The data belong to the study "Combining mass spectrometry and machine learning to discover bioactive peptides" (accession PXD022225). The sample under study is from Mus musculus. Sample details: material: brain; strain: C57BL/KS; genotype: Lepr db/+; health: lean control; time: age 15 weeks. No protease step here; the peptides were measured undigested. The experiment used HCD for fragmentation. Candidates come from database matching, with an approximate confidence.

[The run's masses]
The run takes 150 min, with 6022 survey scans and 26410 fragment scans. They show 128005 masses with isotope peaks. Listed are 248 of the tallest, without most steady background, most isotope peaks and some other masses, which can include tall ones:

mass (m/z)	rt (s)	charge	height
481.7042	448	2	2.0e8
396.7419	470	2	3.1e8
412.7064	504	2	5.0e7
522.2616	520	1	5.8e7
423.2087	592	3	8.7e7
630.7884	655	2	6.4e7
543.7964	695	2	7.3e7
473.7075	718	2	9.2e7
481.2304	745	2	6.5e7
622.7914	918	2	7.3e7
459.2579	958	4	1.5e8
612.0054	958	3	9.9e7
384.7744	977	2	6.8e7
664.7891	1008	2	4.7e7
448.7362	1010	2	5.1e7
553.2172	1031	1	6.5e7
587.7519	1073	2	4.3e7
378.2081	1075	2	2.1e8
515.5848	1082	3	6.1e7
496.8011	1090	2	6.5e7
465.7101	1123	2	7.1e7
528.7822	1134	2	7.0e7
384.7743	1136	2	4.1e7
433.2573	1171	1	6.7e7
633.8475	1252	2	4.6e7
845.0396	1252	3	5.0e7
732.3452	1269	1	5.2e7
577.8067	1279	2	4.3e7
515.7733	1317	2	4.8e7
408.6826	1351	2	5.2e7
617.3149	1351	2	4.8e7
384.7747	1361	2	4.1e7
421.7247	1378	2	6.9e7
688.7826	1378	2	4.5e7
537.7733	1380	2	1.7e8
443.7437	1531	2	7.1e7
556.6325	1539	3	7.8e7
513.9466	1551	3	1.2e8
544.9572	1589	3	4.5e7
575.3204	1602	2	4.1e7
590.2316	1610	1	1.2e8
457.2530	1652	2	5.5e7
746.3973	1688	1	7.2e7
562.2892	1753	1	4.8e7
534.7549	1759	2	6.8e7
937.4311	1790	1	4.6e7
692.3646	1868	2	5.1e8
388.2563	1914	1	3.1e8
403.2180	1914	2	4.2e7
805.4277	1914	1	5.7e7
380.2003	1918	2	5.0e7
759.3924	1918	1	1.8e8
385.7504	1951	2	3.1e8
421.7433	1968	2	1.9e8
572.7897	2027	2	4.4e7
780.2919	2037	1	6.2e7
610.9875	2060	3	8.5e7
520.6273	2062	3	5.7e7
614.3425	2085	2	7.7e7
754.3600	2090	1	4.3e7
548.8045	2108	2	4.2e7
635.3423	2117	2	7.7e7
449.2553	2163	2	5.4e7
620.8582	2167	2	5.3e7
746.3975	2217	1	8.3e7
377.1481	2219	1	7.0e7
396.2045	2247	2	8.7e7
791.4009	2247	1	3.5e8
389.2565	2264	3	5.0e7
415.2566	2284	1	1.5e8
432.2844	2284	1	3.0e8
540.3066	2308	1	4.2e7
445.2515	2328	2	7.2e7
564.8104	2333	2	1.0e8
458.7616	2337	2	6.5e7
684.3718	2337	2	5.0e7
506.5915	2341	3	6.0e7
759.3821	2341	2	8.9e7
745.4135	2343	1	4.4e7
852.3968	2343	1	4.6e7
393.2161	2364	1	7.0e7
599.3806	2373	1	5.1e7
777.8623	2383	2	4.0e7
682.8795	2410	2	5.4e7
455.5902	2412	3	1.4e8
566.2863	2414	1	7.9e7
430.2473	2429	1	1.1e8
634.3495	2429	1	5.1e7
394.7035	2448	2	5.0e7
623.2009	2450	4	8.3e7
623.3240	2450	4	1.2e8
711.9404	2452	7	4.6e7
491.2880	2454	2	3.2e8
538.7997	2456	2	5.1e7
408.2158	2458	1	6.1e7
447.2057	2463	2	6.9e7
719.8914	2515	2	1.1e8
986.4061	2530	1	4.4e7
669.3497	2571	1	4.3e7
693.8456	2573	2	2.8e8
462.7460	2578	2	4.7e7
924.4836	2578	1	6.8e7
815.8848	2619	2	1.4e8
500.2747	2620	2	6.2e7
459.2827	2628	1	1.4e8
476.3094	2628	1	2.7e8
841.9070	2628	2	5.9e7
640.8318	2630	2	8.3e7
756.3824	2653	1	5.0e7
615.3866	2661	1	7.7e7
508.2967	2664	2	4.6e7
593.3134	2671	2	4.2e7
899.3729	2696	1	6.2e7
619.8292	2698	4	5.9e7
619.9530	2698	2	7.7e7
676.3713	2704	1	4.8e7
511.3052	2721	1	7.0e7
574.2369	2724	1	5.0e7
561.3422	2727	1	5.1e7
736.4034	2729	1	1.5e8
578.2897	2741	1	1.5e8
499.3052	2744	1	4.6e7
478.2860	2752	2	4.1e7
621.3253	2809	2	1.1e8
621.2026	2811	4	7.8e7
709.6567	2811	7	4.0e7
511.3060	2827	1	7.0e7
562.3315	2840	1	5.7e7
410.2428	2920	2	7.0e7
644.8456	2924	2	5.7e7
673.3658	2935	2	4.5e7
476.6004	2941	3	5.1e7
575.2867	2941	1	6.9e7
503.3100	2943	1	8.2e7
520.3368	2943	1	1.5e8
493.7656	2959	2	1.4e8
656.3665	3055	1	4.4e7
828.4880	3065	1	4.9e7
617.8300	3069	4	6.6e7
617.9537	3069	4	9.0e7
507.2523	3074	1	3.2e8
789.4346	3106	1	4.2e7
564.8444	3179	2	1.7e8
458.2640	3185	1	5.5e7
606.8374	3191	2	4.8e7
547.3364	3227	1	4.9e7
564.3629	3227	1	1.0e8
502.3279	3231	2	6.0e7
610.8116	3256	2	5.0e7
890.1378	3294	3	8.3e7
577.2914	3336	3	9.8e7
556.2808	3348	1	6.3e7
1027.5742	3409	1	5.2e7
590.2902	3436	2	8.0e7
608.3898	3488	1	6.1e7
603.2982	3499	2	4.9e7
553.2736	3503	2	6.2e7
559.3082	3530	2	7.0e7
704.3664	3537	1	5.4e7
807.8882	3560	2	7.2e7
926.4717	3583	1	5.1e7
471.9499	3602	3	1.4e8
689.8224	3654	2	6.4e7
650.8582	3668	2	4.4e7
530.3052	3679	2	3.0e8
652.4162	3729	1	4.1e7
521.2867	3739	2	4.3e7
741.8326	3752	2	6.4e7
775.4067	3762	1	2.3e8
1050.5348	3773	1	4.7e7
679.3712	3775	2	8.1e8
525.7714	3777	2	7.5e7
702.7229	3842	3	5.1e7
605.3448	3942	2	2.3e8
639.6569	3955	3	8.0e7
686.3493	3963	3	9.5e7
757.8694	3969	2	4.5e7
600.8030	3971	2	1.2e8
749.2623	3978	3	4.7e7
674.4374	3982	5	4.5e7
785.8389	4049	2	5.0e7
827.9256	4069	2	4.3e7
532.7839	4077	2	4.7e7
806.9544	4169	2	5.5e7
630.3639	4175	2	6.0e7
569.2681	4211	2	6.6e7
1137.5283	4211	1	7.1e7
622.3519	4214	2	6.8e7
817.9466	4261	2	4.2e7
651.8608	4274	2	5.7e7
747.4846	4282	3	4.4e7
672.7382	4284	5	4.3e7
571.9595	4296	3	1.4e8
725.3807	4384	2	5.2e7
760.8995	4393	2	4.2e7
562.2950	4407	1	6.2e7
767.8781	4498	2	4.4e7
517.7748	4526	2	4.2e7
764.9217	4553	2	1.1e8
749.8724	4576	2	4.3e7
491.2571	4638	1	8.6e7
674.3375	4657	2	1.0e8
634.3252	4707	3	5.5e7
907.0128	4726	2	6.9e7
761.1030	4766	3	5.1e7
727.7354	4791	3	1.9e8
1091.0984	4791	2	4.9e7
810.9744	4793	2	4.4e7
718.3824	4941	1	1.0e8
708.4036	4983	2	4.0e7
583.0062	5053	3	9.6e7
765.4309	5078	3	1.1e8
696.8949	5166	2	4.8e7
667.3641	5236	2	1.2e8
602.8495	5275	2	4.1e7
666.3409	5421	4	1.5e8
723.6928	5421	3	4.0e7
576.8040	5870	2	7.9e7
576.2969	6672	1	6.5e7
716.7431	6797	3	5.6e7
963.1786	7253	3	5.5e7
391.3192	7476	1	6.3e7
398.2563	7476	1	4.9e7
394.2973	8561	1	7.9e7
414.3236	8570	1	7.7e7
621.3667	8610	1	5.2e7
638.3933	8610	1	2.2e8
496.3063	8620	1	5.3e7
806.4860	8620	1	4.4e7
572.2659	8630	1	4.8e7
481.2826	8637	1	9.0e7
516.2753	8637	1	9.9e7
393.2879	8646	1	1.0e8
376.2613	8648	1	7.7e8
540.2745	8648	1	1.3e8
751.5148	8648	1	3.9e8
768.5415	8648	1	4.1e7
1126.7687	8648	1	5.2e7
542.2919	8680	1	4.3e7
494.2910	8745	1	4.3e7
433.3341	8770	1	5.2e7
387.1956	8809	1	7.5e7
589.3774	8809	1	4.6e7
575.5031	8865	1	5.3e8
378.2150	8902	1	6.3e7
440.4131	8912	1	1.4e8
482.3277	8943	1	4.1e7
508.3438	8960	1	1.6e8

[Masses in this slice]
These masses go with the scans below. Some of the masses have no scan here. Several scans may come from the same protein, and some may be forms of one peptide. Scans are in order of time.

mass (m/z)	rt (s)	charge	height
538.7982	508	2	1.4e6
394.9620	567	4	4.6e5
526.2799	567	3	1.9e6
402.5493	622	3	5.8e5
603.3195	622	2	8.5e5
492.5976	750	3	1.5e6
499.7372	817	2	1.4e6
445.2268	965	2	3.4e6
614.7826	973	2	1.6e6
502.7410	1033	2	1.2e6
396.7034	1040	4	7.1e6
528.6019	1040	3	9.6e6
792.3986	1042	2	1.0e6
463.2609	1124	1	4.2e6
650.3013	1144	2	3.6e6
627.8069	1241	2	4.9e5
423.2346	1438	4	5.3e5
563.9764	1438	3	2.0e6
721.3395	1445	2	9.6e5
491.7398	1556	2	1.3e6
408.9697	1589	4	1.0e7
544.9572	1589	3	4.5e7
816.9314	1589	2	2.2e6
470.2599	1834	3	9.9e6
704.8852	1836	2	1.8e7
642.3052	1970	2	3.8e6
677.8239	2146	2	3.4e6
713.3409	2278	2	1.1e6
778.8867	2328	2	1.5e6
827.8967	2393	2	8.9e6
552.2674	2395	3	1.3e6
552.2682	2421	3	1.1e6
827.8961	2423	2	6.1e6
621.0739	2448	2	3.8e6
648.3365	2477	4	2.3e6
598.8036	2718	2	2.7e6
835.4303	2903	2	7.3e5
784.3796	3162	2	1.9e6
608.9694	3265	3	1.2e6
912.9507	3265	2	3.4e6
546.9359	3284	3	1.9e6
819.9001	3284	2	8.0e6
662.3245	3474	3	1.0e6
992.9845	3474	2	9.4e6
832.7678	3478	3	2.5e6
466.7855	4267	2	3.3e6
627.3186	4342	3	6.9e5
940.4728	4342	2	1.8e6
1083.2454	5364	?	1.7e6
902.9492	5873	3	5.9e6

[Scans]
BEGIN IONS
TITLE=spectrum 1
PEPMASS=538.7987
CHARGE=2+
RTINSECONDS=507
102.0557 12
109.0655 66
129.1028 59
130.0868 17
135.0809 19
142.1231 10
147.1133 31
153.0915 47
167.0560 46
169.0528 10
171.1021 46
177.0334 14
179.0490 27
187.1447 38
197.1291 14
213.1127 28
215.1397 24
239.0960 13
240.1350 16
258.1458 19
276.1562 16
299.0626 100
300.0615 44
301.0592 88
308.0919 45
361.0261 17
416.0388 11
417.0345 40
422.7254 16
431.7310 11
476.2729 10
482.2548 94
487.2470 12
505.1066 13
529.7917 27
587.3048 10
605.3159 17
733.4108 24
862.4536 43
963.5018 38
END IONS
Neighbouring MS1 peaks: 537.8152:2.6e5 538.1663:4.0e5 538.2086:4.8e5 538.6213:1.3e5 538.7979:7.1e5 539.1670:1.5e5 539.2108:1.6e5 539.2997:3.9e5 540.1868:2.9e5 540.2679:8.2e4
Candidate: ITEKETVEK (very high, 99%)
Annotation: 147.1133 y1+, 276.1562 y2+, 476.2729 y4+, 605.3159 y5+, 733.4108 y6+, 862.4536 y7+, 431.7310 y7++, 963.5018 y8+, 482.2548 y8++, 215.1397 b2+, 129.1028 y1-H2O+, 130.0868 y1-NH3+, 258.1458 y2-H2O+, 587.3048 y5-H2O+, 422.7254 y7-H2O++, 197.1291 b2-H2O+, 187.1447 a2+, 529.7917 parent-H2O++, 102.0557 imm. E

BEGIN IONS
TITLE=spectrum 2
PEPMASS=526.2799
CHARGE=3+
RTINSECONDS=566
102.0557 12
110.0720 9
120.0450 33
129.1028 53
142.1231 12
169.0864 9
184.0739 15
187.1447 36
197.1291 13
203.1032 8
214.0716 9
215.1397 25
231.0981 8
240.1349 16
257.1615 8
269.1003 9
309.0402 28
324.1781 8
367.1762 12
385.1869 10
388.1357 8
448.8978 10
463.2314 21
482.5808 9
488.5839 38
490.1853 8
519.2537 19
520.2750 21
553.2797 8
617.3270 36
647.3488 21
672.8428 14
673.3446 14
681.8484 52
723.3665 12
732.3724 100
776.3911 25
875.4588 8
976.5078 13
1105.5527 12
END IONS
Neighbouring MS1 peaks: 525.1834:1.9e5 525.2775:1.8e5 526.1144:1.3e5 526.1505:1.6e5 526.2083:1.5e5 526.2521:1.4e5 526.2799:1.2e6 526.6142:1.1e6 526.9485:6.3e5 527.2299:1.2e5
Compared with scan 1, the neutral mass is about 500.24 Da heavier. Recurring here: scan 1's b2+. Shifted by that mass, divided by the ion's charge: that scan's y1+ to 647.3488 (y5+ here), y2+ to 776.3911 (y6+ here), y4+ to 976.5078 (y8+ here), y5+ to 1105.5527 (y9+ here), y7++ to 681.8484 (y11++ here).
Candidate: ITEKETVEKERQS (very high, 99%)
Annotation: 519.2537 y4+, 647.3488 y5+, 324.1781 y5++, 776.3911 y6+, 875.4588 y7+, 976.5078 y8+, 1105.5527 y9+, 553.2797 y9++, 617.3270 y10++, 681.8484 y11++, 732.3724 y12++, 488.5839 y12+++, 215.1397 b2+, 672.8428 y11-H2O++, 723.3665 y12-H2O++, 197.1291 b2-H2O+, 187.1447 a2+, 520.2750 parent-H2O+++, 203.1032 int. TE-CO, 231.0981 int. TE, 102.0557 imm. E, 673.3446 y11-H2O++ M+1

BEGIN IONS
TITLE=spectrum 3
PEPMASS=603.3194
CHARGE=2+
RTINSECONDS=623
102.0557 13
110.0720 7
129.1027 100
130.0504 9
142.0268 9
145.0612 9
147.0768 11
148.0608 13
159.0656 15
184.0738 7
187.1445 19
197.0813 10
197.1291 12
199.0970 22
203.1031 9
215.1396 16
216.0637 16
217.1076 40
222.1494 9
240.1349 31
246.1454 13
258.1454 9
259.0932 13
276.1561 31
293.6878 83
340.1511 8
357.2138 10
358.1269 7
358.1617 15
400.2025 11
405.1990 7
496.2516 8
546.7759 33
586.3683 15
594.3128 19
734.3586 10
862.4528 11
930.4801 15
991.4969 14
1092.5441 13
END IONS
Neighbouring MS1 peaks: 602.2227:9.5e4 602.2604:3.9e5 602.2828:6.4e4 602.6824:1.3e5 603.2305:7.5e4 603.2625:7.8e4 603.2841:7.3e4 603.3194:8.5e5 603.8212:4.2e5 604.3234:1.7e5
Against scan 1, the neutral mass is about 129.04 Da heavier. Recurring here: scan 1's b2+. Shifted by that mass: scan 1's y1+ to 276.1561 (y2+ here), y2+ to 405.1990 (y3+ here), y5+ to 734.3586 (y6+ here), y6+ to 862.4528 (y7+ here), y7+ to 991.4969 (y8+ here).
Candidate: ITEKETVEKE (very high, 99%)
Annotation: 148.0608 y1+, 276.1561 y2+, 405.1990 y3+, 734.3586 y6+, 862.4528 y7+, 991.4969 y8+, 496.2516 y8++, 1092.5441 y9+, 546.7759 y9++, 215.1396 b2+, 930.4801 b8+, 130.0504 y1-H2O+, 258.1454 y2-H2O+, 197.1291 b2-H2O+, 187.1445 a2+, 594.3128 parent-H2O++, 357.2138 int. VEK, 102.0557 imm. E

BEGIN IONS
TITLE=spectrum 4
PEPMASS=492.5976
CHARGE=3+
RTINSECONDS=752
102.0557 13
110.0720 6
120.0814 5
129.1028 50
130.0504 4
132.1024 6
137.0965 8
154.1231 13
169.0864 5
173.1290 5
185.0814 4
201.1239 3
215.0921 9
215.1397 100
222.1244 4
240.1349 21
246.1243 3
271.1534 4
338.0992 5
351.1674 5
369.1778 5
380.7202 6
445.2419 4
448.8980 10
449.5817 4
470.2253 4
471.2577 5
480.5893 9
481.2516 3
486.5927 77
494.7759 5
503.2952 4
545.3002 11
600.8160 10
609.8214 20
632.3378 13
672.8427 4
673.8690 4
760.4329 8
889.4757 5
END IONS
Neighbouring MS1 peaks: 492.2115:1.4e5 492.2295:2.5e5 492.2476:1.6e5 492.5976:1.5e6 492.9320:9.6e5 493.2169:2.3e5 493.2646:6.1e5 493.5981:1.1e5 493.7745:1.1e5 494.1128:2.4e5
Candidate: EKETVEKERQSI (very high, 99%)
Annotation: 132.1024 y1+, 503.2952 y4+, 632.3378 y5+, 760.4329 y6+, 380.7202 y6++, 889.4757 y7+, 445.2419 y7++, 494.7759 y8++, 545.3002 y9++, 609.8214 y10++, 673.8690 y11++, 449.5817 y11+++, 672.8427 b11++, 201.1239 y2-H2O+, 600.8160 y10-H2O++, 240.1349 b2-H2O+, 369.1778 b3-H2O+, 470.2253 b4-H2O+, 102.0557 a1+, 486.5927 parent-H2O+++

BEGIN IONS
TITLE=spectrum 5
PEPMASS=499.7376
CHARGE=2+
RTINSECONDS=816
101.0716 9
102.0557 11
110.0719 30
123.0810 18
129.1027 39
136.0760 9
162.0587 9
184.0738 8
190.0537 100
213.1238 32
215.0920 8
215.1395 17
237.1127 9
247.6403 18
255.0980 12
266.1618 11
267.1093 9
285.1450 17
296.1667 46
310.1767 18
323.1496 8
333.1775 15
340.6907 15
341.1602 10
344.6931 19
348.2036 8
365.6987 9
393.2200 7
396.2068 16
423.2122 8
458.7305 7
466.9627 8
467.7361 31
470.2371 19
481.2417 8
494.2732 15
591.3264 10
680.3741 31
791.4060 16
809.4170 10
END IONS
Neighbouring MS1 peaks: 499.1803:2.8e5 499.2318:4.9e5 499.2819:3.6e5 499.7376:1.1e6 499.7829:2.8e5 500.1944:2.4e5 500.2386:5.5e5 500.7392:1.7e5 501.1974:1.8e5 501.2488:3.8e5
Candidate: (+42.01)-M(+15.99)EPLHKDA (very high, 99%)
Annotation: 333.1775 y3+, 470.2371 y4+, 680.3741 y6+, 340.6907 y6++, 809.4170 y7+, 190.0537 b1+, 791.4060 y7-H2O+, 396.2068 y7-H2O++, 255.0980 b2-CH4SO+, 162.0587 a1+, 467.7361 parent-CH4SO++, 348.2036 int. PLH, 494.2732 int. LHKD, 591.3264 int. PLHKD, 102.0557 imm. E, 110.0719 imm. H

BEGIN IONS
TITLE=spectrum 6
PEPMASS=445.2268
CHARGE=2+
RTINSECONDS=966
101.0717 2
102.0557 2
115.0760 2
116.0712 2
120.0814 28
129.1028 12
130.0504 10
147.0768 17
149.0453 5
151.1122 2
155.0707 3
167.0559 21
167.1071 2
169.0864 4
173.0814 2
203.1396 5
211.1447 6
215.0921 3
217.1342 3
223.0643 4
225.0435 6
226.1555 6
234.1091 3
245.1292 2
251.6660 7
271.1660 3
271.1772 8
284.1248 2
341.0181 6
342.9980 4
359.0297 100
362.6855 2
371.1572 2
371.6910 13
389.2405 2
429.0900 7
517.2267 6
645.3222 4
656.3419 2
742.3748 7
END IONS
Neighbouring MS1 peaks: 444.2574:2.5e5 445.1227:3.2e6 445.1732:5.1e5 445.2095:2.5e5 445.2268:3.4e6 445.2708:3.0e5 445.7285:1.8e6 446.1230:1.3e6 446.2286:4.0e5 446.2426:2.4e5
Candidate: FPKPEGSQ (very high, 99%)
Annotation: 147.0768 y1+, 234.1091 y2+, 517.2267 y5+, 645.3222 y6+, 742.3748 y7+, 371.6910 y7++, 245.1292 b2+, 656.3419 b6+, 130.0504 y1-NH3+, 362.6855 y7-H2O++, 217.1342 a2+, 284.1248 int. PEG, 371.1572 int. PEGS, 101.0717 imm. Q, 102.0557 imm. E, 120.0814 imm. F

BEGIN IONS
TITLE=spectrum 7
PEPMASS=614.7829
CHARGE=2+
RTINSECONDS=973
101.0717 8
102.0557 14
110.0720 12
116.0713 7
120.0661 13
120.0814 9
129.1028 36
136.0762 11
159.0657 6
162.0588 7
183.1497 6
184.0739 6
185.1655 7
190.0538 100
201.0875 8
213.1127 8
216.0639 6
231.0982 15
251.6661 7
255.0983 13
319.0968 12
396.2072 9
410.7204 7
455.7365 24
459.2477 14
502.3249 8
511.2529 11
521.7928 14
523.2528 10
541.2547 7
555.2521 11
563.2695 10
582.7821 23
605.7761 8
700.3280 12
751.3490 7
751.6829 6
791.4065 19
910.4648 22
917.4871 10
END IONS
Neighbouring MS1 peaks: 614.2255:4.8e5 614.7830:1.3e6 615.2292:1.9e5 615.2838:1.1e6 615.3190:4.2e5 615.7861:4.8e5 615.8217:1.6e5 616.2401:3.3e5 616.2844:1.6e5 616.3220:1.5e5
Compared with scan 5, the neutral mass is about 230.09 Da heavier. The peaks in common include that scan's b1+. Shifted by that mass, divided by the ion's charge: that scan's y3+ to 563.2695 (y5+ here), y4+ to 700.3280 (y6+ here), y6+ to 910.4648 (y8+ here), y6++ to 455.7365 (y8++ here).
Candidate: (+42.01)-M(+15.99)EPLHKDAET (very high, 99%)
Annotation: 120.0661 y1+, 563.2695 y5+, 700.3280 y6+, 910.4648 y8+, 455.7365 y8++, 190.0538 b1+, 319.0968 b2+, 555.2521 b9++, 102.0557 y1-H2O+, 231.0982 y2-H2O+, 511.2529 y9-H2O++, 255.0983 b2-CH4SO+, 162.0588 a1+, 582.7821 parent-CH4SO++, 605.7761 parent-H2O++, 201.0875 int. AE, 110.0720 imm. H

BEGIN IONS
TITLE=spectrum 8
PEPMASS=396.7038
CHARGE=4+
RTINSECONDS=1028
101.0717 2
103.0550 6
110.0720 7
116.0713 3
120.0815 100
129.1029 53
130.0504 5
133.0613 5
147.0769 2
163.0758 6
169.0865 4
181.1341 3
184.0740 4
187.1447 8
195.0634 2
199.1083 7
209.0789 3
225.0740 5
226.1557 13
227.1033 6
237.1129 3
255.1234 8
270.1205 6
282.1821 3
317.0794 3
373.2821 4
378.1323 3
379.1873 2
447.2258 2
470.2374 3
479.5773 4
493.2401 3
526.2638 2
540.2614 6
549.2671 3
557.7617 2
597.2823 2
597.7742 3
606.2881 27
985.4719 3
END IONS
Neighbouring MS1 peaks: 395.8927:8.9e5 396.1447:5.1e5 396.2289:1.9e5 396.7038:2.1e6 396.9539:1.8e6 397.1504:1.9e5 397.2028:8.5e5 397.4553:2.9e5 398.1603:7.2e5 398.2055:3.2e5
Candidate: FPKPEGSQDKSLHN (very high, 99%)
Annotation: 133.0613 y1+, 270.1205 y2+, 470.2374 y4+, 985.4719 y9+, 493.2401 y9++, 557.7617 y10++, 606.2881 y11++, 447.2258 y12+++, 479.5773 y13+++, 597.2823 y11-H2O++, 597.7742 y11-NH3++, 549.2671 b10-NH3++, 199.1083 int. PE-CO, 226.1557 int. PK, 227.1033 int. PE, 101.0717 imm. Q, 110.0720 imm. H, 120.0815 imm. F

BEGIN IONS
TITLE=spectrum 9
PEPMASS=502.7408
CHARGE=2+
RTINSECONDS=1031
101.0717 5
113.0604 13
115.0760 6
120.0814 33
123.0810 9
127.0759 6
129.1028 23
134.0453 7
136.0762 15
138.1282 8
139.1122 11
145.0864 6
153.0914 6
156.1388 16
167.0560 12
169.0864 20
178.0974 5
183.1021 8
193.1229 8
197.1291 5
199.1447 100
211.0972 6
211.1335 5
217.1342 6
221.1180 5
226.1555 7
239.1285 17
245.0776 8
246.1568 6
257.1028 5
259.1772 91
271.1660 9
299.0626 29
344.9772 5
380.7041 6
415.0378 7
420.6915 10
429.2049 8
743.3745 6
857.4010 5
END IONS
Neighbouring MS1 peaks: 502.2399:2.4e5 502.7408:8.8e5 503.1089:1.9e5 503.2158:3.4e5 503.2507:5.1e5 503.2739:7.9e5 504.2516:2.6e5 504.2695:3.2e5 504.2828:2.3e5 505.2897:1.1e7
Candidate: FPKPEGSQD (high, 90%)
Annotation: 134.0453 y1+, 857.4010 y8+, 429.2049 y8++, 743.3745 b7+, 245.0776 y2-NH3+, 420.6915 y8-NH3++, 217.1342 a2+, 101.0717 imm. Q, 120.0814 imm. F

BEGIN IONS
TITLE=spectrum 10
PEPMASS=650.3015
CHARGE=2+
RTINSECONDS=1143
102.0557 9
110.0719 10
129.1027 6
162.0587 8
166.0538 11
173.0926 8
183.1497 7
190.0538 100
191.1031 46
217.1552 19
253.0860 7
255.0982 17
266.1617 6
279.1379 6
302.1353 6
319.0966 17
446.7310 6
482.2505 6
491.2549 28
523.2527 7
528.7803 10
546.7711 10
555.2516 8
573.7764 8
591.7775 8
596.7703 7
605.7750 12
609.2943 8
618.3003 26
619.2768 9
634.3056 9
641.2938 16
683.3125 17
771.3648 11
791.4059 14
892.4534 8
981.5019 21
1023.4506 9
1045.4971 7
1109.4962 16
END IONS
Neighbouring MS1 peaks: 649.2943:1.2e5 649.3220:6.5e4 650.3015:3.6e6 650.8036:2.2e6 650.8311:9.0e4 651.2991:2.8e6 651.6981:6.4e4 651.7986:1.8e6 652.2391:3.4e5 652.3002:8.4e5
Compared with scan 7, the neutral mass is about 71.04 Da heavier. Shared peaks include scan 7's b1+, b2+ and b9++. Moved by the same mass, divided by the ion's charge: that scan's y1+ to 191.1031 (y2+ here), y5+ to 634.3056 (y6+ here), y6+ to 771.3648 (y7+ here), y8+ to 981.5019 (y9+ here), y8++ to 491.2549 (y9++ here).
Candidate: (+42.01)-M(+15.99)EPLHKDAETA (very high, 99%)
Annotation: 191.1031 y2+, 634.3056 y6+, 771.3648 y7+, 981.5019 y9+, 491.2549 y9++, 190.0538 b1+, 319.0966 b2+, 1109.4962 b9+, 555.2516 b9++, 605.7750 b10++, 173.0926 y2-H2O+, 302.1353 y3-H2O+, 482.2505 y9-H2O++, 546.7711 y10-H2O++, 255.0982 b2-CH4SO+, 1045.4971 b9-CH4SO+, 596.7703 b10-H2O++, 162.0587 a1+, 618.3003 parent-CH4SO++, 641.2938 parent-H2O++, 266.1617 int. HK, 102.0557 imm. E, 110.0719 imm. H

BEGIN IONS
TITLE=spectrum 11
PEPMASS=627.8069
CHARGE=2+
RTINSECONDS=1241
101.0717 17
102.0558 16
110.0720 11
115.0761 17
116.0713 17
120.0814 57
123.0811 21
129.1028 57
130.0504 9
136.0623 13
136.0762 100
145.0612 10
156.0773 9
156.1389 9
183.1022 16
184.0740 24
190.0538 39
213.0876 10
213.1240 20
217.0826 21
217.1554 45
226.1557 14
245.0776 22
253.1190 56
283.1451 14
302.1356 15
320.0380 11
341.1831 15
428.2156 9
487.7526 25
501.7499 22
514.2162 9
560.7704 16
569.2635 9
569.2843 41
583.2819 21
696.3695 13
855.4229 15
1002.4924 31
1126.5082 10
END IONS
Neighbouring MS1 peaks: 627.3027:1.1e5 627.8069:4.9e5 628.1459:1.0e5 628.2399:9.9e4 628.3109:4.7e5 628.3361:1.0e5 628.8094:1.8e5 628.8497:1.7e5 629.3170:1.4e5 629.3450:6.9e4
Candidate: KPDKQEEFYA (very high, 99%)
Annotation: 253.1190 y2+, 1126.5082 y9+, 226.1557 b2+, 341.1831 b3+, 855.4229 b7+, 428.2156 b7++, 1002.4924 b8+, 501.7499 b8++, 583.2819 b9++, 101.0717 imm. Q, 102.0558 imm. E, 120.0814 imm. F, 136.0762 imm. Y

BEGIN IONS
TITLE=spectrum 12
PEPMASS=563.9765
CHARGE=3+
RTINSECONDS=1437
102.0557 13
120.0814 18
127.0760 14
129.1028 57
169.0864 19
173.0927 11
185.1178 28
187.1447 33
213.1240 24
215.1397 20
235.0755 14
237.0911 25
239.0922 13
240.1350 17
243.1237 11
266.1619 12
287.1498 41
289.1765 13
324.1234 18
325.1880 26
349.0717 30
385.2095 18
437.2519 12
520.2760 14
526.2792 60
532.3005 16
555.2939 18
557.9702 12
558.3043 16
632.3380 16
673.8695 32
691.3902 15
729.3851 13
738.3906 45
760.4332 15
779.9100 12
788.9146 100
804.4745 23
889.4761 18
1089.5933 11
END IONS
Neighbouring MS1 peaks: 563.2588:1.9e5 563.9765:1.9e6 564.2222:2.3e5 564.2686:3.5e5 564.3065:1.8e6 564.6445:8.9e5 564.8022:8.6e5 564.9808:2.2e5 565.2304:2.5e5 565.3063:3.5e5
Relative to scan 2, the neutral mass is about 113.09 Da heavier. The peaks in common include that scan's b2+. Shifted by that mass, divided by the ion's charge: that scan's y4+ to 632.3380 (y5+ here), y5+ to 760.4332 (y6+ here), y6+ to 889.4761 (y7+ here), y8+ to 1089.5933 (y9+ here), y10++ to 673.8695 (y11++ here).
Candidate: ITEKETVEKERQSI (very high, 99%)
Annotation: 632.3380 y5+, 760.4332 y6+, 889.4761 y7+, 1089.5933 y9+, 673.8695 y11++, 738.3906 y12++, 788.9146 y13++, 526.2792 y13+++, 215.1397 b2+, 779.9100 b13++, 729.3851 y12-H2O++, 187.1447 a2+, 557.9702 parent-H2O+++, 102.0557 imm. E, 558.3043 parent-H2O+++ M+1

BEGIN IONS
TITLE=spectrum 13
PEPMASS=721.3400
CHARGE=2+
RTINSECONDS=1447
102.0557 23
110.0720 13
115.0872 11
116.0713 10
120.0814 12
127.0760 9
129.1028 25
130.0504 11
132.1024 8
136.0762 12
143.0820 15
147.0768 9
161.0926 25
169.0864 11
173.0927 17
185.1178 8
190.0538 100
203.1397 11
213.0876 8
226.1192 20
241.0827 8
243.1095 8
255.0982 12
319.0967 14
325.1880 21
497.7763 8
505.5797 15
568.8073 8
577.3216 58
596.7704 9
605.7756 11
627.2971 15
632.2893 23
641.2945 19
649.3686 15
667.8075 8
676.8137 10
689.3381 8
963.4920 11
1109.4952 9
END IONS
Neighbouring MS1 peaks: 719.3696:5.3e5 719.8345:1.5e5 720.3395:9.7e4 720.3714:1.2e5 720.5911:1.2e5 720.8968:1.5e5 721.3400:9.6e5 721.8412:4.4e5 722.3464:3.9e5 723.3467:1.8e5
Compared with scan 10, this peptide measures about 142.08 Da heavier. The peaks in common include scan 10's b1+, b2+, b9+ and b10++.
Candidate: (+42.01)-M(+15.99)EPLHKDAETAAA (very high, 99%)
Annotation: 161.0926 y2+, 190.0538 b1+, 319.0967 b2+, 1109.4952 b9+, 605.7756 b10++, 641.2945 b11++, 676.8137 b12++, 143.0820 y2-H2O+, 255.0982 b2-CH4SO+, 596.7704 b10-H2O++, 632.2893 b11-H2O++, 667.8075 b12-H2O++, 689.3381 parent-CH4SO++, 102.0557 imm. E, 110.0720 imm. H

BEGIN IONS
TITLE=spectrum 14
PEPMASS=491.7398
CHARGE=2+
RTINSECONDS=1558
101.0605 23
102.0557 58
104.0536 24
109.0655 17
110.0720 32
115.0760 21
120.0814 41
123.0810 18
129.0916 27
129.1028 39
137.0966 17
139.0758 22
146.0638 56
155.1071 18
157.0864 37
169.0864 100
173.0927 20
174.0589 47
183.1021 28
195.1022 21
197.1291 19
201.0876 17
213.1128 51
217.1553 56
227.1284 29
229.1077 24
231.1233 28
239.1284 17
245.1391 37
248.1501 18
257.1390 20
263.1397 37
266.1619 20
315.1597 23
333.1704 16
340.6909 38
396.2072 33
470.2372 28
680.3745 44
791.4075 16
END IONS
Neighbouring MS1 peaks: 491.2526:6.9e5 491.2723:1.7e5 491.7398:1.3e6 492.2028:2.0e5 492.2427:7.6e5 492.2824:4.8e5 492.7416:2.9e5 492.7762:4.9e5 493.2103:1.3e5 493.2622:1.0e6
Relative to scan 5, this peptide measures about 16.00 Da lighter. Recurring here: scan 5's y4+, y6+ and y6++. Moved by the same mass: that scan's b1+ to 174.0589.
Candidate: (+42.01)-MEPLHKDA (very high, 99%)
Annotation: 470.2372 y4+, 680.3745 y6+, 340.6909 y6++, 174.0589 b1+, 791.4075 y7-H2O+, 396.2072 y7-H2O++, 146.0638 a1+, 102.0557 imm. E, 104.0536 imm. M, 110.0720 imm. H

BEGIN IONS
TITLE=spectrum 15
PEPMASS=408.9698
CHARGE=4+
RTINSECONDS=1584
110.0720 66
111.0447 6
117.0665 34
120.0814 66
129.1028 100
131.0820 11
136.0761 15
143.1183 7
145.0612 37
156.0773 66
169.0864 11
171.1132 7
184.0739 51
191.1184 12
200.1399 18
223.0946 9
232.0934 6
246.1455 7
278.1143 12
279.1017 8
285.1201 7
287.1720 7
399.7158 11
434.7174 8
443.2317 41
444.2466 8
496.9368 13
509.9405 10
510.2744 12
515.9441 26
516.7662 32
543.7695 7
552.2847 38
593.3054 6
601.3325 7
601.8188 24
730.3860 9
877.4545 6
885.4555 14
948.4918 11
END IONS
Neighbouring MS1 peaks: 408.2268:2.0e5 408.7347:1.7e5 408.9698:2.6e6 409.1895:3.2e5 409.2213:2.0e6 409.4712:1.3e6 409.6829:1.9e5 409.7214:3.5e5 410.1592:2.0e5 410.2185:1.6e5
Candidate: SGSAKVAFSAIRSTNH (very high, 99%)
Annotation: 156.0773 y1+, 399.7158 y7++, 885.4555 y8+, 443.2317 y8++, 516.7662 y9++, 552.2847 y10++, 601.8188 y11++, 444.2466 y12+++, 496.9368 y14+++, 515.9441 y15+++, 145.0612 b2+, 232.0934 b3+, 601.3325 b7+, 434.7174 y8-NH3++, 543.7695 y10-NH3++, 593.3054 y11-NH3++, 285.1201 b4-H2O+, 730.3860 b8-H2O+, 117.0665 a2+, 143.1183 int. VA-CO, 171.1132 int. VA, 200.1399 int. AK, 287.1720 int. SAK, 110.0720 imm. H, 120.0814 imm. F

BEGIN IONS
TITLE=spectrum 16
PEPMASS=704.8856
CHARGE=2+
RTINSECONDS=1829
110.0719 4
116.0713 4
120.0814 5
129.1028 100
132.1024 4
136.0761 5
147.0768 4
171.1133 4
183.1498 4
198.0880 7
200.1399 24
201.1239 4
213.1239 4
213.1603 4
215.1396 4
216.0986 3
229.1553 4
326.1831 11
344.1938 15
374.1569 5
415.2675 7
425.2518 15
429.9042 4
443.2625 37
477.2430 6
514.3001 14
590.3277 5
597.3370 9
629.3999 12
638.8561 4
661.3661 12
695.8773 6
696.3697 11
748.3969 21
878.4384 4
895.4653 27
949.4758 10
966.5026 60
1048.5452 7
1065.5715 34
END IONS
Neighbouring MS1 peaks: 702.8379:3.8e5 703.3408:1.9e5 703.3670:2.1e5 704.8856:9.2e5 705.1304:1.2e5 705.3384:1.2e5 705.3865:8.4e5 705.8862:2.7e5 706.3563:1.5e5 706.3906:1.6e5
Candidate: GSAKVAFSAIRSTN (very high, 99%)
Annotation: 477.2430 y4+, 590.3277 y5+, 895.4653 y8+, 966.5026 y9+, 1065.5715 y10+, 597.3370 y11++, 216.0986 b3+, 344.1938 b4+, 443.2625 b5+, 514.3001 b6+, 661.3661 b7+, 748.3969 b8+, 638.8561 b13++, 878.4384 y8-NH3+, 949.4758 y9-NH3+, 1048.5452 y10-NH3+, 198.0880 b3-H2O+, 326.1831 b4-H2O+, 425.2518 b5-H2O+, 415.2675 a5+, 695.8773 parent-H2O++, 696.3697 parent-NH3++, 171.1133 int. VA, 200.1399 int. AK, 120.0814 imm. F

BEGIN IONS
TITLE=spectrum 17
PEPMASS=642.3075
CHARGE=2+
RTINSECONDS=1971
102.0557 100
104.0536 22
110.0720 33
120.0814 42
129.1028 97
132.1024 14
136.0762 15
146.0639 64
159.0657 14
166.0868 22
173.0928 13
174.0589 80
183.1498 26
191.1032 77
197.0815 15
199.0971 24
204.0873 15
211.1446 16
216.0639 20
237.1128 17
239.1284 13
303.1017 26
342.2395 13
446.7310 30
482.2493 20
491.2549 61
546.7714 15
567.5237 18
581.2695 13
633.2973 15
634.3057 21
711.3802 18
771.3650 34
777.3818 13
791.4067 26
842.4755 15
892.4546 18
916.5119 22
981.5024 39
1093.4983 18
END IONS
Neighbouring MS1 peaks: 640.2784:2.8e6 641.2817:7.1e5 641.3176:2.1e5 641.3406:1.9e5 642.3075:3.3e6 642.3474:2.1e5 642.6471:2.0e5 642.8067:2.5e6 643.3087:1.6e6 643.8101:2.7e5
Compared with scan 10, this peptide measures about 15.99 Da lighter. Recurring here: that scan's y2+, y6+, y7+, y9+ and y9++. Moved by the same mass: that scan's b2+ to 303.1017, b9+ to 1093.4983.
Candidate: (+42.01)-MEPLHKDAETA (very high, 99%)
Annotation: 191.1032 y2+, 634.3057 y6+, 771.3650 y7+, 981.5024 y9+, 491.2549 y9++, 174.0589 b1+, 303.1017 b2+, 1093.4983 b9+, 173.0928 y2-H2O+, 482.2493 y9-H2O++, 546.7714 y10-H2O++, 146.0639 a1+, 633.2973 parent-H2O++, 183.1498 int. PL-CO, 211.1446 int. PL, 102.0557 imm. E, 104.0536 imm. M, 110.0720 imm. H

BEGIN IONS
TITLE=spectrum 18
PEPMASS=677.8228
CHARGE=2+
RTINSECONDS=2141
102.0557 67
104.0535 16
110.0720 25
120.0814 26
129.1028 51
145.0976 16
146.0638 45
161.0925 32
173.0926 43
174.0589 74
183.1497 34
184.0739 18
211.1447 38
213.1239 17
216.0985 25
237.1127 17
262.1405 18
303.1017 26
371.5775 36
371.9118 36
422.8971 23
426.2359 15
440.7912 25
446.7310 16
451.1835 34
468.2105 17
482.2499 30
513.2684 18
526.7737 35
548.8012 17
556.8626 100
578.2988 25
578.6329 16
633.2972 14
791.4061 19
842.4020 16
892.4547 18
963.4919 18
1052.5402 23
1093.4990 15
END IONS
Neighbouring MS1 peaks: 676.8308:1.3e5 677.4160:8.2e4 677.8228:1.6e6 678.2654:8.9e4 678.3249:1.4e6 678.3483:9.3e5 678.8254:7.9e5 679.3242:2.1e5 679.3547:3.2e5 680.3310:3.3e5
Against scan 17, the neutral mass is about 71.03 Da heavier. Shared peaks include that scan's b1+, b2+ and b9+. Shifted by that mass, divided by the ion's charge: that scan's y2+ to 262.1405 (y3+ here), y7+ to 842.4020 (y8+ here), y9+ to 1052.5402 (y10+ here), y9++ to 526.7737 (y10++ here).
Candidate: (+42.01)-MEPLHKDAETAA (very high, 99%)
Annotation: 161.0925 y2+, 262.1405 y3+, 842.4020 y8+, 1052.5402 y10+, 526.7737 y10++, 174.0589 b1+, 303.1017 b2+, 1093.4990 b9+, 633.2972 b11++, 146.0638 a1+, 102.0557 imm. E, 104.0535 imm. M, 110.0720 imm. H

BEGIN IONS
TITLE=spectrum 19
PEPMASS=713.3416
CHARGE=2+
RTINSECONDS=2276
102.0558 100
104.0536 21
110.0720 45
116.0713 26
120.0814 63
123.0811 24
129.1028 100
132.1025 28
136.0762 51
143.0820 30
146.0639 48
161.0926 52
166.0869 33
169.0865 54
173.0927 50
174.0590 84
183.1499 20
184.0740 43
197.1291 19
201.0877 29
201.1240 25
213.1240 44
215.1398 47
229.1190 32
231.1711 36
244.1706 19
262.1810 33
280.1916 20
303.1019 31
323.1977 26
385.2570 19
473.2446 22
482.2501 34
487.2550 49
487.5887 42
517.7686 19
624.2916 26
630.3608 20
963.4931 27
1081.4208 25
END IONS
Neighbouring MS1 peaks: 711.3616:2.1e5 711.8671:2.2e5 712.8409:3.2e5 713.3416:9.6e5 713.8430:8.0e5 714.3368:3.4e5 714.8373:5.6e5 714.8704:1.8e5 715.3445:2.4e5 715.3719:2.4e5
Relative to scan 13, the neutral mass is about 16.00 Da lighter. The peaks in common include that scan's y2+. Moved by the same mass: that scan's b1+ to 174.0590, b2+ to 303.1019.
Candidate: (+42.01)-MEPLHKDAETAAA (high, 85%)
Annotation: 161.0926 y2+, 174.0590 b1+, 303.1019 b2+, 143.0820 y2-H2O+, 624.2916 b11-H2O++, 146.0639 a1+, 102.0558 imm. E, 104.0536 imm. M, 110.0720 imm. H

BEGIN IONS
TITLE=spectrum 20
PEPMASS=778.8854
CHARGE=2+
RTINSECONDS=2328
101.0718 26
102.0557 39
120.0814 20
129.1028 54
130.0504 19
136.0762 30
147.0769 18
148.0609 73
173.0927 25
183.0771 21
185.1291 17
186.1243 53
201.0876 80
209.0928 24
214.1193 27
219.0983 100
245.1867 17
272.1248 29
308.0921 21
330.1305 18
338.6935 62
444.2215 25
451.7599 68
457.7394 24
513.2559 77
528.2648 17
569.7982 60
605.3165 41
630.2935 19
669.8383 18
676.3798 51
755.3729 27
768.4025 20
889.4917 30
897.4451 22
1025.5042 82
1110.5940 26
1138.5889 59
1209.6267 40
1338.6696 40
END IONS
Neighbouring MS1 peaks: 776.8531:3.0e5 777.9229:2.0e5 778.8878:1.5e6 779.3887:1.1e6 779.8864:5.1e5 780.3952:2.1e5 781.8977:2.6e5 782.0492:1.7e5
Candidate: SAERPLNEQIAEAE (very high, 99%)
Annotation: 148.0609 y1+, 219.0983 y2+, 444.2215 b4+, 768.4025 b7+, 897.4451 b8+, 1025.5042 b9+, 513.2559 b9++, 1138.5889 b10+, 569.7982 b10++, 1209.6267 b11+, 605.3165 b11++, 1338.6696 b12+, 669.8383 b12++, 130.0504 y1-H2O+, 201.0876 y2-H2O+, 330.1305 y3-H2O+, 1110.5940 a10+, 185.1291 int. IA, 272.1248 int. AEA, 101.0718 imm. Q, 102.0557 imm. E

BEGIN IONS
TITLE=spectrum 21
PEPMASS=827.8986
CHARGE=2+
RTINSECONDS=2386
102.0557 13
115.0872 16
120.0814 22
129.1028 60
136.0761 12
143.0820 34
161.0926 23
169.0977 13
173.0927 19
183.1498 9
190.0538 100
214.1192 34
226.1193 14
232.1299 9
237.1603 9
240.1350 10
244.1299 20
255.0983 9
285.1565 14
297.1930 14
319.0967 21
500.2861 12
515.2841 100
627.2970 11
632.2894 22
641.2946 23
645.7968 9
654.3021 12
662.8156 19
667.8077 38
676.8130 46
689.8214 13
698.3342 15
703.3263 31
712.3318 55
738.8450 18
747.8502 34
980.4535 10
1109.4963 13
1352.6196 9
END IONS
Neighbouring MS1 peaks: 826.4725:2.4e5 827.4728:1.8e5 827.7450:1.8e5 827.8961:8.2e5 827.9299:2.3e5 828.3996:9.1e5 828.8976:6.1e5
Against scan 13, the neutral mass is about 213.12 Da heavier. Shared peaks include scan 13's b1+, b2+, b9+, b11++, b12++ and y2+. Moved by the same mass, divided by the ion's charge: that scan's b10++ to 712.3318 (b13++ here).
Candidate: (+42.01)-M(+15.99)EPLHKDAETAAAAAA (very high, 99%)
Annotation: 161.0926 y2+, 232.1299 y3+, 190.0538 b1+, 319.0967 b2+, 980.4535 b8+, 1109.4963 b9+, 641.2946 b11++, 1352.6196 b12+, 676.8130 b12++, 712.3318 b13++, 747.8502 b14++, 143.0820 y2-H2O+, 214.1192 y3-H2O+, 285.1565 y4-H2O+, 255.0983 b2-CH4SO+, 632.2894 b11-H2O++, 667.8077 b12-H2O++, 703.3263 b13-H2O++, 738.8450 b14-H2O++, 173.0927 int. TA, 244.1299 int. KD, 102.0557 imm. E

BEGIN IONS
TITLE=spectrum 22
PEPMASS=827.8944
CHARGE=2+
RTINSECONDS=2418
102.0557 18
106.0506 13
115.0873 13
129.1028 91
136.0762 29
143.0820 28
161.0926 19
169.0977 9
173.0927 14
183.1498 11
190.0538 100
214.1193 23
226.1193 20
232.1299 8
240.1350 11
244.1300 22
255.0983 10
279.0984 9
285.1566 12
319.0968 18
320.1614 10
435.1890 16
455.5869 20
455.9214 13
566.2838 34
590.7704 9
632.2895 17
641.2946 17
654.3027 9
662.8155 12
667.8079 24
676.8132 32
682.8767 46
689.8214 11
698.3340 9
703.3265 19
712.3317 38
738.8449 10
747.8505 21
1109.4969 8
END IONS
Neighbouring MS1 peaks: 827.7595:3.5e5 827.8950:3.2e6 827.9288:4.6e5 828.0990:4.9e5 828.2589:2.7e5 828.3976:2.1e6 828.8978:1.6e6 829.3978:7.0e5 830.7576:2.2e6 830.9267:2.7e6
Same precursor as scan 21. Shared peaks include that scan's b2+, b9+, b11++, b12++, b13++, b14++, y2+ and y3+.
Candidate: (+42.01)-M(+15.99)EPLHKDAETAAAAAA (high, 90%)
Annotation: 161.0926 y2+, 232.1299 y3+, 190.0538 b1+, 319.0968 b2+, 1109.4969 b9+, 641.2946 b11++, 676.8132 b12++, 712.3317 b13++, 747.8505 b14++, 143.0820 y2-H2O+, 214.1193 y3-H2O+, 285.1566 y4-H2O+, 255.0983 b2-CH4SO+, 632.2895 b11-H2O++, 667.8079 b12-H2O++, 703.3265 b13-H2O++, 738.8449 b14-H2O++, 226.1193 int. TAA-H2O, 244.1300 int. TAA, 102.0557 imm. E

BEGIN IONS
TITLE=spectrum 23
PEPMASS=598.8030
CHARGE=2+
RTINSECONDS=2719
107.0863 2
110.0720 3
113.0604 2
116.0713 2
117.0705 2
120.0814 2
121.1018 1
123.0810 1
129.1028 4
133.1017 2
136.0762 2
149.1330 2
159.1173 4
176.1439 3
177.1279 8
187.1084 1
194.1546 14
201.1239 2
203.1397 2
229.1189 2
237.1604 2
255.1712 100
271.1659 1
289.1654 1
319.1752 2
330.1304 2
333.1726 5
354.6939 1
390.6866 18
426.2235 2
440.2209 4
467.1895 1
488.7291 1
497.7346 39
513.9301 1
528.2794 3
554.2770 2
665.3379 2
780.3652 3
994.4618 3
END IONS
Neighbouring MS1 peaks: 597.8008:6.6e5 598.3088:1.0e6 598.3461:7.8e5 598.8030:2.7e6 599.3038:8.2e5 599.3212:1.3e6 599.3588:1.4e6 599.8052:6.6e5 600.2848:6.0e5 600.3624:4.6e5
Candidate: (+42.01)-SRELHDVDLA (very high, 99%)
Annotation: 203.1397 y2+, 528.2794 b4+, 665.3379 b5+, 333.1726 b5++, 780.3652 b6+, 390.6866 b6++, 440.2209 b7++, 994.4618 b8+, 497.7346 b8++, 554.2770 b9++, 488.7291 b8-H2O++, 330.1304 int. DVD, 467.1895 int. HDVD, 110.0720 imm. H

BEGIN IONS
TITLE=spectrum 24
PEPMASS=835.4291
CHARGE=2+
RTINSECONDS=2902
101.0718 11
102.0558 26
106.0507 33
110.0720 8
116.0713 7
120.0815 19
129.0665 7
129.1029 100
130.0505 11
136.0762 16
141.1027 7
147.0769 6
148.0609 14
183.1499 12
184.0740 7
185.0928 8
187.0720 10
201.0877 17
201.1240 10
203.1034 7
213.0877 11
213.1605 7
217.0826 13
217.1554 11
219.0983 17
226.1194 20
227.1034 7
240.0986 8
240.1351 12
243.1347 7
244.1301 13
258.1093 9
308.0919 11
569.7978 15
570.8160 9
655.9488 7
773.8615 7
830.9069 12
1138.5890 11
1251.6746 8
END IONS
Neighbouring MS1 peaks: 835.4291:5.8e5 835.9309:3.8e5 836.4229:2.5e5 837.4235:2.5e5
Compared with scan 20, this peptide measures about 113.09 Da heavier. Shared peaks include that scan's y1+ and y2+. Moved by the same mass, divided by the ion's charge: that scan's b9+ to 1138.5890 (b10+ here), b9++ to 569.7978 (b10++ here), b10+ to 1251.6746 (b11+ here).
Candidate: LSAERPLNEQIAEAE (high, 90%)
Annotation: 148.0609 y1+, 219.0983 y2+, 201.1240 b2+, 1138.5890 b10+, 569.7978 b10++, 1251.6746 b11+, 130.0505 y1-H2O+, 201.0877 y2-H2O+, 101.0718 imm. Q, 102.0558 imm. E

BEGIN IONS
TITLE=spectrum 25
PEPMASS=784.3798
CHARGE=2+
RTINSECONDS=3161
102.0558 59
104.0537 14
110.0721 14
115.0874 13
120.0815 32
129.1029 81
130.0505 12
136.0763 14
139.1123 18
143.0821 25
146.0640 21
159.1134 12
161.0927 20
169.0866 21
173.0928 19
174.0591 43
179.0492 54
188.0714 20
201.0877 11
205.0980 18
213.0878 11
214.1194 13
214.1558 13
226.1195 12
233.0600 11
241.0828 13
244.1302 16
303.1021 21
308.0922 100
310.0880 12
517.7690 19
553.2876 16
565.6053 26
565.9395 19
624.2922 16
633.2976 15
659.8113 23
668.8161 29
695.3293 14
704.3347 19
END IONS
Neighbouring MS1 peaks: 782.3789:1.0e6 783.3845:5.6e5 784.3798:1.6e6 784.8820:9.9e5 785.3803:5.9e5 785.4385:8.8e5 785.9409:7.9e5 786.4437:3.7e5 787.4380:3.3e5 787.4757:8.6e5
Compared with scan 19, the neutral mass is about 142.08 Da heavier. The peaks in common include scan 19's b1+, b2+ and y2+.
Candidate: (+42.01)-MEPLHKDAETAAAAA (high, 90%)
Annotation: 161.0927 y2+, 174.0591 b1+, 303.1021 b2+, 633.2976 b11++, 668.8161 b12++, 704.3347 b13++, 143.0821 y2-H2O+, 214.1194 y3-H2O+, 624.2922 b11-H2O++, 659.8113 b12-H2O++, 695.3293 b13-H2O++, 146.0640 a1+, 226.1195 int. TAA-H2O, 244.1302 int. TAA, 102.0558 imm. E, 104.0537 imm. M, 110.0721 imm. H

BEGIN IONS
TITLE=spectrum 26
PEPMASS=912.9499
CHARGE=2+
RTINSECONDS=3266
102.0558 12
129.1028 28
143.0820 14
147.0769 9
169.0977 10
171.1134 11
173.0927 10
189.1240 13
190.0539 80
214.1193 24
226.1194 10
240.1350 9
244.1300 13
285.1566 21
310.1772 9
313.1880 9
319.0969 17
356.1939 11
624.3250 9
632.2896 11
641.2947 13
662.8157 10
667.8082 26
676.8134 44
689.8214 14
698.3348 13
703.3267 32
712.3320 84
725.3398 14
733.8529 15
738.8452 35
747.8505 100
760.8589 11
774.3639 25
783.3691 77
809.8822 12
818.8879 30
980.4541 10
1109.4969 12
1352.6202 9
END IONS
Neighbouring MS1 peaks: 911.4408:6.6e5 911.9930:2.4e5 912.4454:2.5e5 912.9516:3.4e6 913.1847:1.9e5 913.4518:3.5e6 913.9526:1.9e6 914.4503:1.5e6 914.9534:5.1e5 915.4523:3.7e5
Relative to scan 21, this peptide measures about 170.10 Da heavier. The peaks in common include scan 21's b2+, b8+, b9+, b11++, b12+, b12++, b13++ and b14++.
Candidate: (+42.01)-M(+15.99)EPLHKDAETAAAAAAVA (very high, 99%)
Annotation: 189.1240 y2+, 190.0539 b1+, 319.0969 b2+, 980.4541 b8+, 1109.4969 b9+, 641.2947 b11++, 1352.6202 b12+, 676.8134 b12++, 712.3320 b13++, 747.8505 b14++, 783.3691 b15++, 818.8879 b16++, 171.1134 y2-H2O+, 313.1880 y4-H2O+, 632.2896 b11-H2O++, 667.8082 b12-H2O++, 703.3267 b13-H2O++, 738.8452 b14-H2O++, 774.3639 b15-H2O++, 809.8822 b16-H2O++, 143.0820 int. AA, 173.0927 int. TA, 214.1193 int. AAA, 244.1300 int. KD, 285.1566 int. AAAA, 102.0558 imm. E

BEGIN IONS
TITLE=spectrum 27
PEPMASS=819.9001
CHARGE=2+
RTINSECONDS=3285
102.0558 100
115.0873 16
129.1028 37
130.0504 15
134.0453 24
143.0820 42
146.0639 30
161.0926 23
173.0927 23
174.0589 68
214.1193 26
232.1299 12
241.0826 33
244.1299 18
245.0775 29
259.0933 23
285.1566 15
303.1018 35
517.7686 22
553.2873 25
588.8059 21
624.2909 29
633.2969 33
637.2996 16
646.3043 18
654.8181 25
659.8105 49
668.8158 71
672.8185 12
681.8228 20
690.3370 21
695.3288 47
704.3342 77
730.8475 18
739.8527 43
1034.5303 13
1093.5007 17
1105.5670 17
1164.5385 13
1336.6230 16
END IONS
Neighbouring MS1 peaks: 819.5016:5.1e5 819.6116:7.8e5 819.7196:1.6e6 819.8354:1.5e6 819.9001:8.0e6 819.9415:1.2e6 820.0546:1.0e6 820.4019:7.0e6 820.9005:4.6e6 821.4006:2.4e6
Relative to scan 22, the neutral mass is about 15.99 Da lighter. Recurring here: that scan's y2+ and y3+. Moved by the same mass, divided by the ion's charge: that scan's b1+ to 174.0589, b2+ to 303.1018, b9+ to 1093.5007, b11++ to 633.2969, b12++ to 668.8158.
Candidate: (+42.01)-MEPLHKDAETAAAAAA (high, 90%)
Annotation: 161.0926 y2+, 232.1299 y3+, 174.0589 b1+, 303.1018 b2+, 1093.5007 b9+, 633.2969 b11++, 1336.6230 b12+, 668.8158 b12++, 704.3342 b13++, 739.8527 b14++, 143.0820 y2-H2O+, 214.1193 y3-H2O+, 285.1566 y4-H2O+, 624.2909 b11-H2O++, 659.8105 b12-H2O++, 695.3288 b13-H2O++, 730.8475 b14-H2O++, 146.0639 a1+, 173.0927 int. TA, 244.1299 int. KD, 102.0558 imm. E

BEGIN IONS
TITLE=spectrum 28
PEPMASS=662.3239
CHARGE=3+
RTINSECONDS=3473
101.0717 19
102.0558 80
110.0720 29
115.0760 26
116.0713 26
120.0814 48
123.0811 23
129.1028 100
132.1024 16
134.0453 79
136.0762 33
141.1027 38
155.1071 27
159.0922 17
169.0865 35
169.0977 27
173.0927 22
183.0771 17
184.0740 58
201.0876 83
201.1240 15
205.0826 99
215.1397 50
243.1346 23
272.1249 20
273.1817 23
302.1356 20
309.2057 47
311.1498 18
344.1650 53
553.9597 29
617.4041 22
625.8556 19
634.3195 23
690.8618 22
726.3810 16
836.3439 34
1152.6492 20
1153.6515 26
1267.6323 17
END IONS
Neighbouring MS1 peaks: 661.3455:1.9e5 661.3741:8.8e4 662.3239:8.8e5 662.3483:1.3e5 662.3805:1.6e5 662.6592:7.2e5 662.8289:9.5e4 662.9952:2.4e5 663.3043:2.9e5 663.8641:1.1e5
Candidate: ELSAERPLNEQIAEAEAD (high, 90%)
Annotation: 134.0453 y1+, 205.0826 y2+, 243.1346 b2+, 1267.6323 b11+, 634.3195 b11++, 690.8618 b12++, 726.3810 b13++, 102.0558 a1+, 215.1397 a2+, 272.1249 int. AEA, 101.0717 imm. Q

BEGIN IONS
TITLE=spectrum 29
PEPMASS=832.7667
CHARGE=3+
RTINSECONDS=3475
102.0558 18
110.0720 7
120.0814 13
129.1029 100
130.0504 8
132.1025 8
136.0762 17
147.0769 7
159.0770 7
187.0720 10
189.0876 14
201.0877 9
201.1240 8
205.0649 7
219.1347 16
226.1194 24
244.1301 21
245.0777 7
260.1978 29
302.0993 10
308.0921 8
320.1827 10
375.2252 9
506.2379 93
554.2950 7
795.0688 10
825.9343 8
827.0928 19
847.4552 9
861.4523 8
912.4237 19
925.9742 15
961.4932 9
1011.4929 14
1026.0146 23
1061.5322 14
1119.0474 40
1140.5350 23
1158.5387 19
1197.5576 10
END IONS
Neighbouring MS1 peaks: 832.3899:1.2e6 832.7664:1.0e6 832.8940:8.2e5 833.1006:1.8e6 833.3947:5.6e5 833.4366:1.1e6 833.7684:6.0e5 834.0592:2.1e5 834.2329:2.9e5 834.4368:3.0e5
Candidate: NRELSAERPLNEQIAEAEADKI (high, 90%)
Annotation: 132.1025 y1+, 260.1978 y2+, 375.2252 y3+, 825.9343 b14++, 861.4523 b15++, 925.9742 b16++, 961.4932 b17++, 1026.0146 b18++, 1061.5322 b19++, 1119.0474 b20++, 827.0928 parent-NH3+++, 102.0558 imm. E

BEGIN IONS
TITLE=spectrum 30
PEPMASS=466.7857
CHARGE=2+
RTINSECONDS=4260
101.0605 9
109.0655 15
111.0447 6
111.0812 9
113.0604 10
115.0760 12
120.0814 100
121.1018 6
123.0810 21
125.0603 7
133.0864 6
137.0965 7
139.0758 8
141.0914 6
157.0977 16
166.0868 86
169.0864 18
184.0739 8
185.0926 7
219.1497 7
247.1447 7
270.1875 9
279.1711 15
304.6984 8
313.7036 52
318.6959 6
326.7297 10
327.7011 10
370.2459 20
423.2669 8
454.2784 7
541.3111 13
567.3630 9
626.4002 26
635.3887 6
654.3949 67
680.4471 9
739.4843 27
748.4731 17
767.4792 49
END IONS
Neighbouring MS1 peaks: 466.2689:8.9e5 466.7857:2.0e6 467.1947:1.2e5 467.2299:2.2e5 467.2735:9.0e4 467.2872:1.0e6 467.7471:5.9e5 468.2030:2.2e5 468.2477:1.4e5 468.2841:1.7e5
Candidate: SPLRSLLF (very high, 99%)
Annotation: 166.0868 y1+, 279.1711 y2+, 635.3887 y5+, 748.4731 y6+, 423.2669 y7++, 185.0926 b2+, 454.2784 b4+, 541.3111 b5+, 654.3949 b6+, 327.7011 b6++, 767.4792 b7+, 318.6959 b6-H2O++, 157.0977 a2+, 626.4002 a6+, 739.4843 a7+, 567.3630 int. PLRSL, 680.4471 int. PLRSLL, 120.0814 imm. F

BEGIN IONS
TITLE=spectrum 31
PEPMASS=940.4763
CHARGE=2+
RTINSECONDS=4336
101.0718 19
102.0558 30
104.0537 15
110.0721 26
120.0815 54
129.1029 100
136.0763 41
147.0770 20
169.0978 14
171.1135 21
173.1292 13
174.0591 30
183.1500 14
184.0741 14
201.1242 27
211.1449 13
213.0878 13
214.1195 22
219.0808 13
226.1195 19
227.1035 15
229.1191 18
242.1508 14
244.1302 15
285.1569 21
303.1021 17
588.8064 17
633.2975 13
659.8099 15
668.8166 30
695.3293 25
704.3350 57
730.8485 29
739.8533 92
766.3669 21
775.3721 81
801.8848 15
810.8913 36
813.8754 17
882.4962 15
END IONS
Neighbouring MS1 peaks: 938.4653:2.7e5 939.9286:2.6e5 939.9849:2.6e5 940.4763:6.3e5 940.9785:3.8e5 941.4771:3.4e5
Relative to scan 27, the neutral mass is about 241.15 Da heavier. Shared peaks include scan 27's b1+, b2+, b11++, b12++, b13++ and b14++.
Candidate: (+42.01)-MEPLHKDAETAAAAAAVAA (high, 90%)
Annotation: 174.0591 b1+, 303.1021 b2+, 633.2975 b11++, 668.8166 b12++, 704.3350 b13++, 739.8533 b14++, 775.3721 b15++, 810.8913 b16++, 242.1508 y3-H2O+, 659.8099 b12-H2O++, 695.3293 b13-H2O++, 730.8485 b14-H2O++, 766.3669 b15-H2O++, 801.8848 b16-H2O++, 171.1135 int. AV, 183.1500 int. PL-CO, 211.1449 int. PL, 214.1195 int. AAA, 227.1035 int. EP, 244.1302 int. KD, 285.1569 int. AAAA, 102.0558 imm. E, 104.0537 imm. M, 110.0721 imm. H

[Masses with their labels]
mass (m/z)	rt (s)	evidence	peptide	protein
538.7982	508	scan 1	ITEKETVEK	Scg3
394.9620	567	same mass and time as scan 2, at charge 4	ITEKETVEKERQS	Scg3
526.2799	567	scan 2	ITEKETVEKERQS	Scg3
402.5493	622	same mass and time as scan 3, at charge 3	ITEKETVEKE	Scg3
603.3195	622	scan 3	ITEKETVEKE	Scg3
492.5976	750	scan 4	EKETVEKERQSI	Scg3
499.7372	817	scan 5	(+42.01)-M(+15.99)EPLHKDA	Stum
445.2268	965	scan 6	FPKPEGSQ	Scg3
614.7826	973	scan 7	(+42.01)-M(+15.99)EPLHKDAET	Stum
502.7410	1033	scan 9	FPKPEGSQD	Scg3
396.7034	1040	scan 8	FPKPEGSQDKSLHN	Scg3
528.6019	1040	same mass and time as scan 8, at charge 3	FPKPEGSQDKSLHN	Scg3
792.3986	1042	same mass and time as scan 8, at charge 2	FPKPEGSQDKSLHN	Scg3
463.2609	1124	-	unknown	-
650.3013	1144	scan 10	(+42.01)-M(+15.99)EPLHKDAETA	Stum
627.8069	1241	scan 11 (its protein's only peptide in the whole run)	KPDKQEEFYA	Sdc3 (rests on one peptide)
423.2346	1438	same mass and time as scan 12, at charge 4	ITEKETVEKERQSI	Scg3
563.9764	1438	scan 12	ITEKETVEKERQSI	Scg3
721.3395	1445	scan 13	(+42.01)-M(+15.99)EPLHKDAETAAA	Stum
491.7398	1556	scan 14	(+42.01)-MEPLHKDA	Stum
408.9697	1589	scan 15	SGSAKVAFSAIRSTNH	Cbln1
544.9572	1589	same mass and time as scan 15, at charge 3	SGSAKVAFSAIRSTNH	Cbln1
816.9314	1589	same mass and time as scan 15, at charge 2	SGSAKVAFSAIRSTNH	Cbln1
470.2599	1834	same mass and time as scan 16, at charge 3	GSAKVAFSAIRSTN	Cbln1
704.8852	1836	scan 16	GSAKVAFSAIRSTN	Cbln1
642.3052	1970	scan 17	(+42.01)-MEPLHKDAETA	Stum
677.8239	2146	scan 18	(+42.01)-MEPLHKDAETAA	Stum
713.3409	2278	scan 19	(+42.01)-MEPLHKDAETAAA	Stum
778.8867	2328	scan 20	SAERPLNEQIAEAE	Scg3
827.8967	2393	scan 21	(+42.01)-M(+15.99)EPLHKDAETAAAAAA	Stum
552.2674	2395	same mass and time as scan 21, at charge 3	(+42.01)-M(+15.99)EPLHKDAETAAAAAA	Stum
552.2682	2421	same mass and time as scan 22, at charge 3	(+42.01)-M(+15.99)EPLHKDAETAAAAAA	Stum
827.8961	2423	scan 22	(+42.01)-M(+15.99)EPLHKDAETAAAAAA	Stum
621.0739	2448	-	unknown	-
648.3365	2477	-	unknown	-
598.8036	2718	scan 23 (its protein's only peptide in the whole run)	(+42.01)-SRELHDVDLA	Ndrg1 (rests on one peptide)
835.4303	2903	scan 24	LSAERPLNEQIAEAE	Scg3
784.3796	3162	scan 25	(+42.01)-MEPLHKDAETAAAAA	Stum
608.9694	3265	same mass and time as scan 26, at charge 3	(+42.01)-M(+15.99)EPLHKDAETAAAAAAVA	Stum
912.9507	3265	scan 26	(+42.01)-M(+15.99)EPLHKDAETAAAAAAVA	Stum
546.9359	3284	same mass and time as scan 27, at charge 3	(+42.01)-MEPLHKDAETAAAAAA	Stum
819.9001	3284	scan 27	(+42.01)-MEPLHKDAETAAAAAA	Stum
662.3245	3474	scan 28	ELSAERPLNEQIAEAEAD	Scg3
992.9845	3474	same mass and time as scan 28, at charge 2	ELSAERPLNEQIAEAEAD	Scg3
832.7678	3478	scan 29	NRELSAERPLNEQIAEAEADKI	Scg3
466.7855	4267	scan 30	SPLRSLLF	Cst3
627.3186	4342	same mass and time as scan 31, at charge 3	(+42.01)-MEPLHKDAETAAAAAAVAA	Stum
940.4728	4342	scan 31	(+42.01)-MEPLHKDAETAAAAAAVAA	Stum
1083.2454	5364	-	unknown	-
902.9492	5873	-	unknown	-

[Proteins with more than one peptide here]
- Scans 1, 2, 3, 4, 6, 8, 9, 12, 20, 24, 28 and 29: 12 peptides of Secretogranin-3 (Scg3, P47867). These scans cover residues 23-57 and 84-97 of its 471 residues.
- Scans 5, 7, 10, 13, 14, 17, 18, 19, 21, 22, 25, 26, 27 and 31: 9 peptides of Protein stum homolog (Stum, Q0VBF8). These scans cover residues 1-19 of its 141 residues.
- Scans 15 and 16: 2 peptides of Cerebellin-1 (Cbln1, Q9R171). These scans cover residues 57-72 of its 193 residues.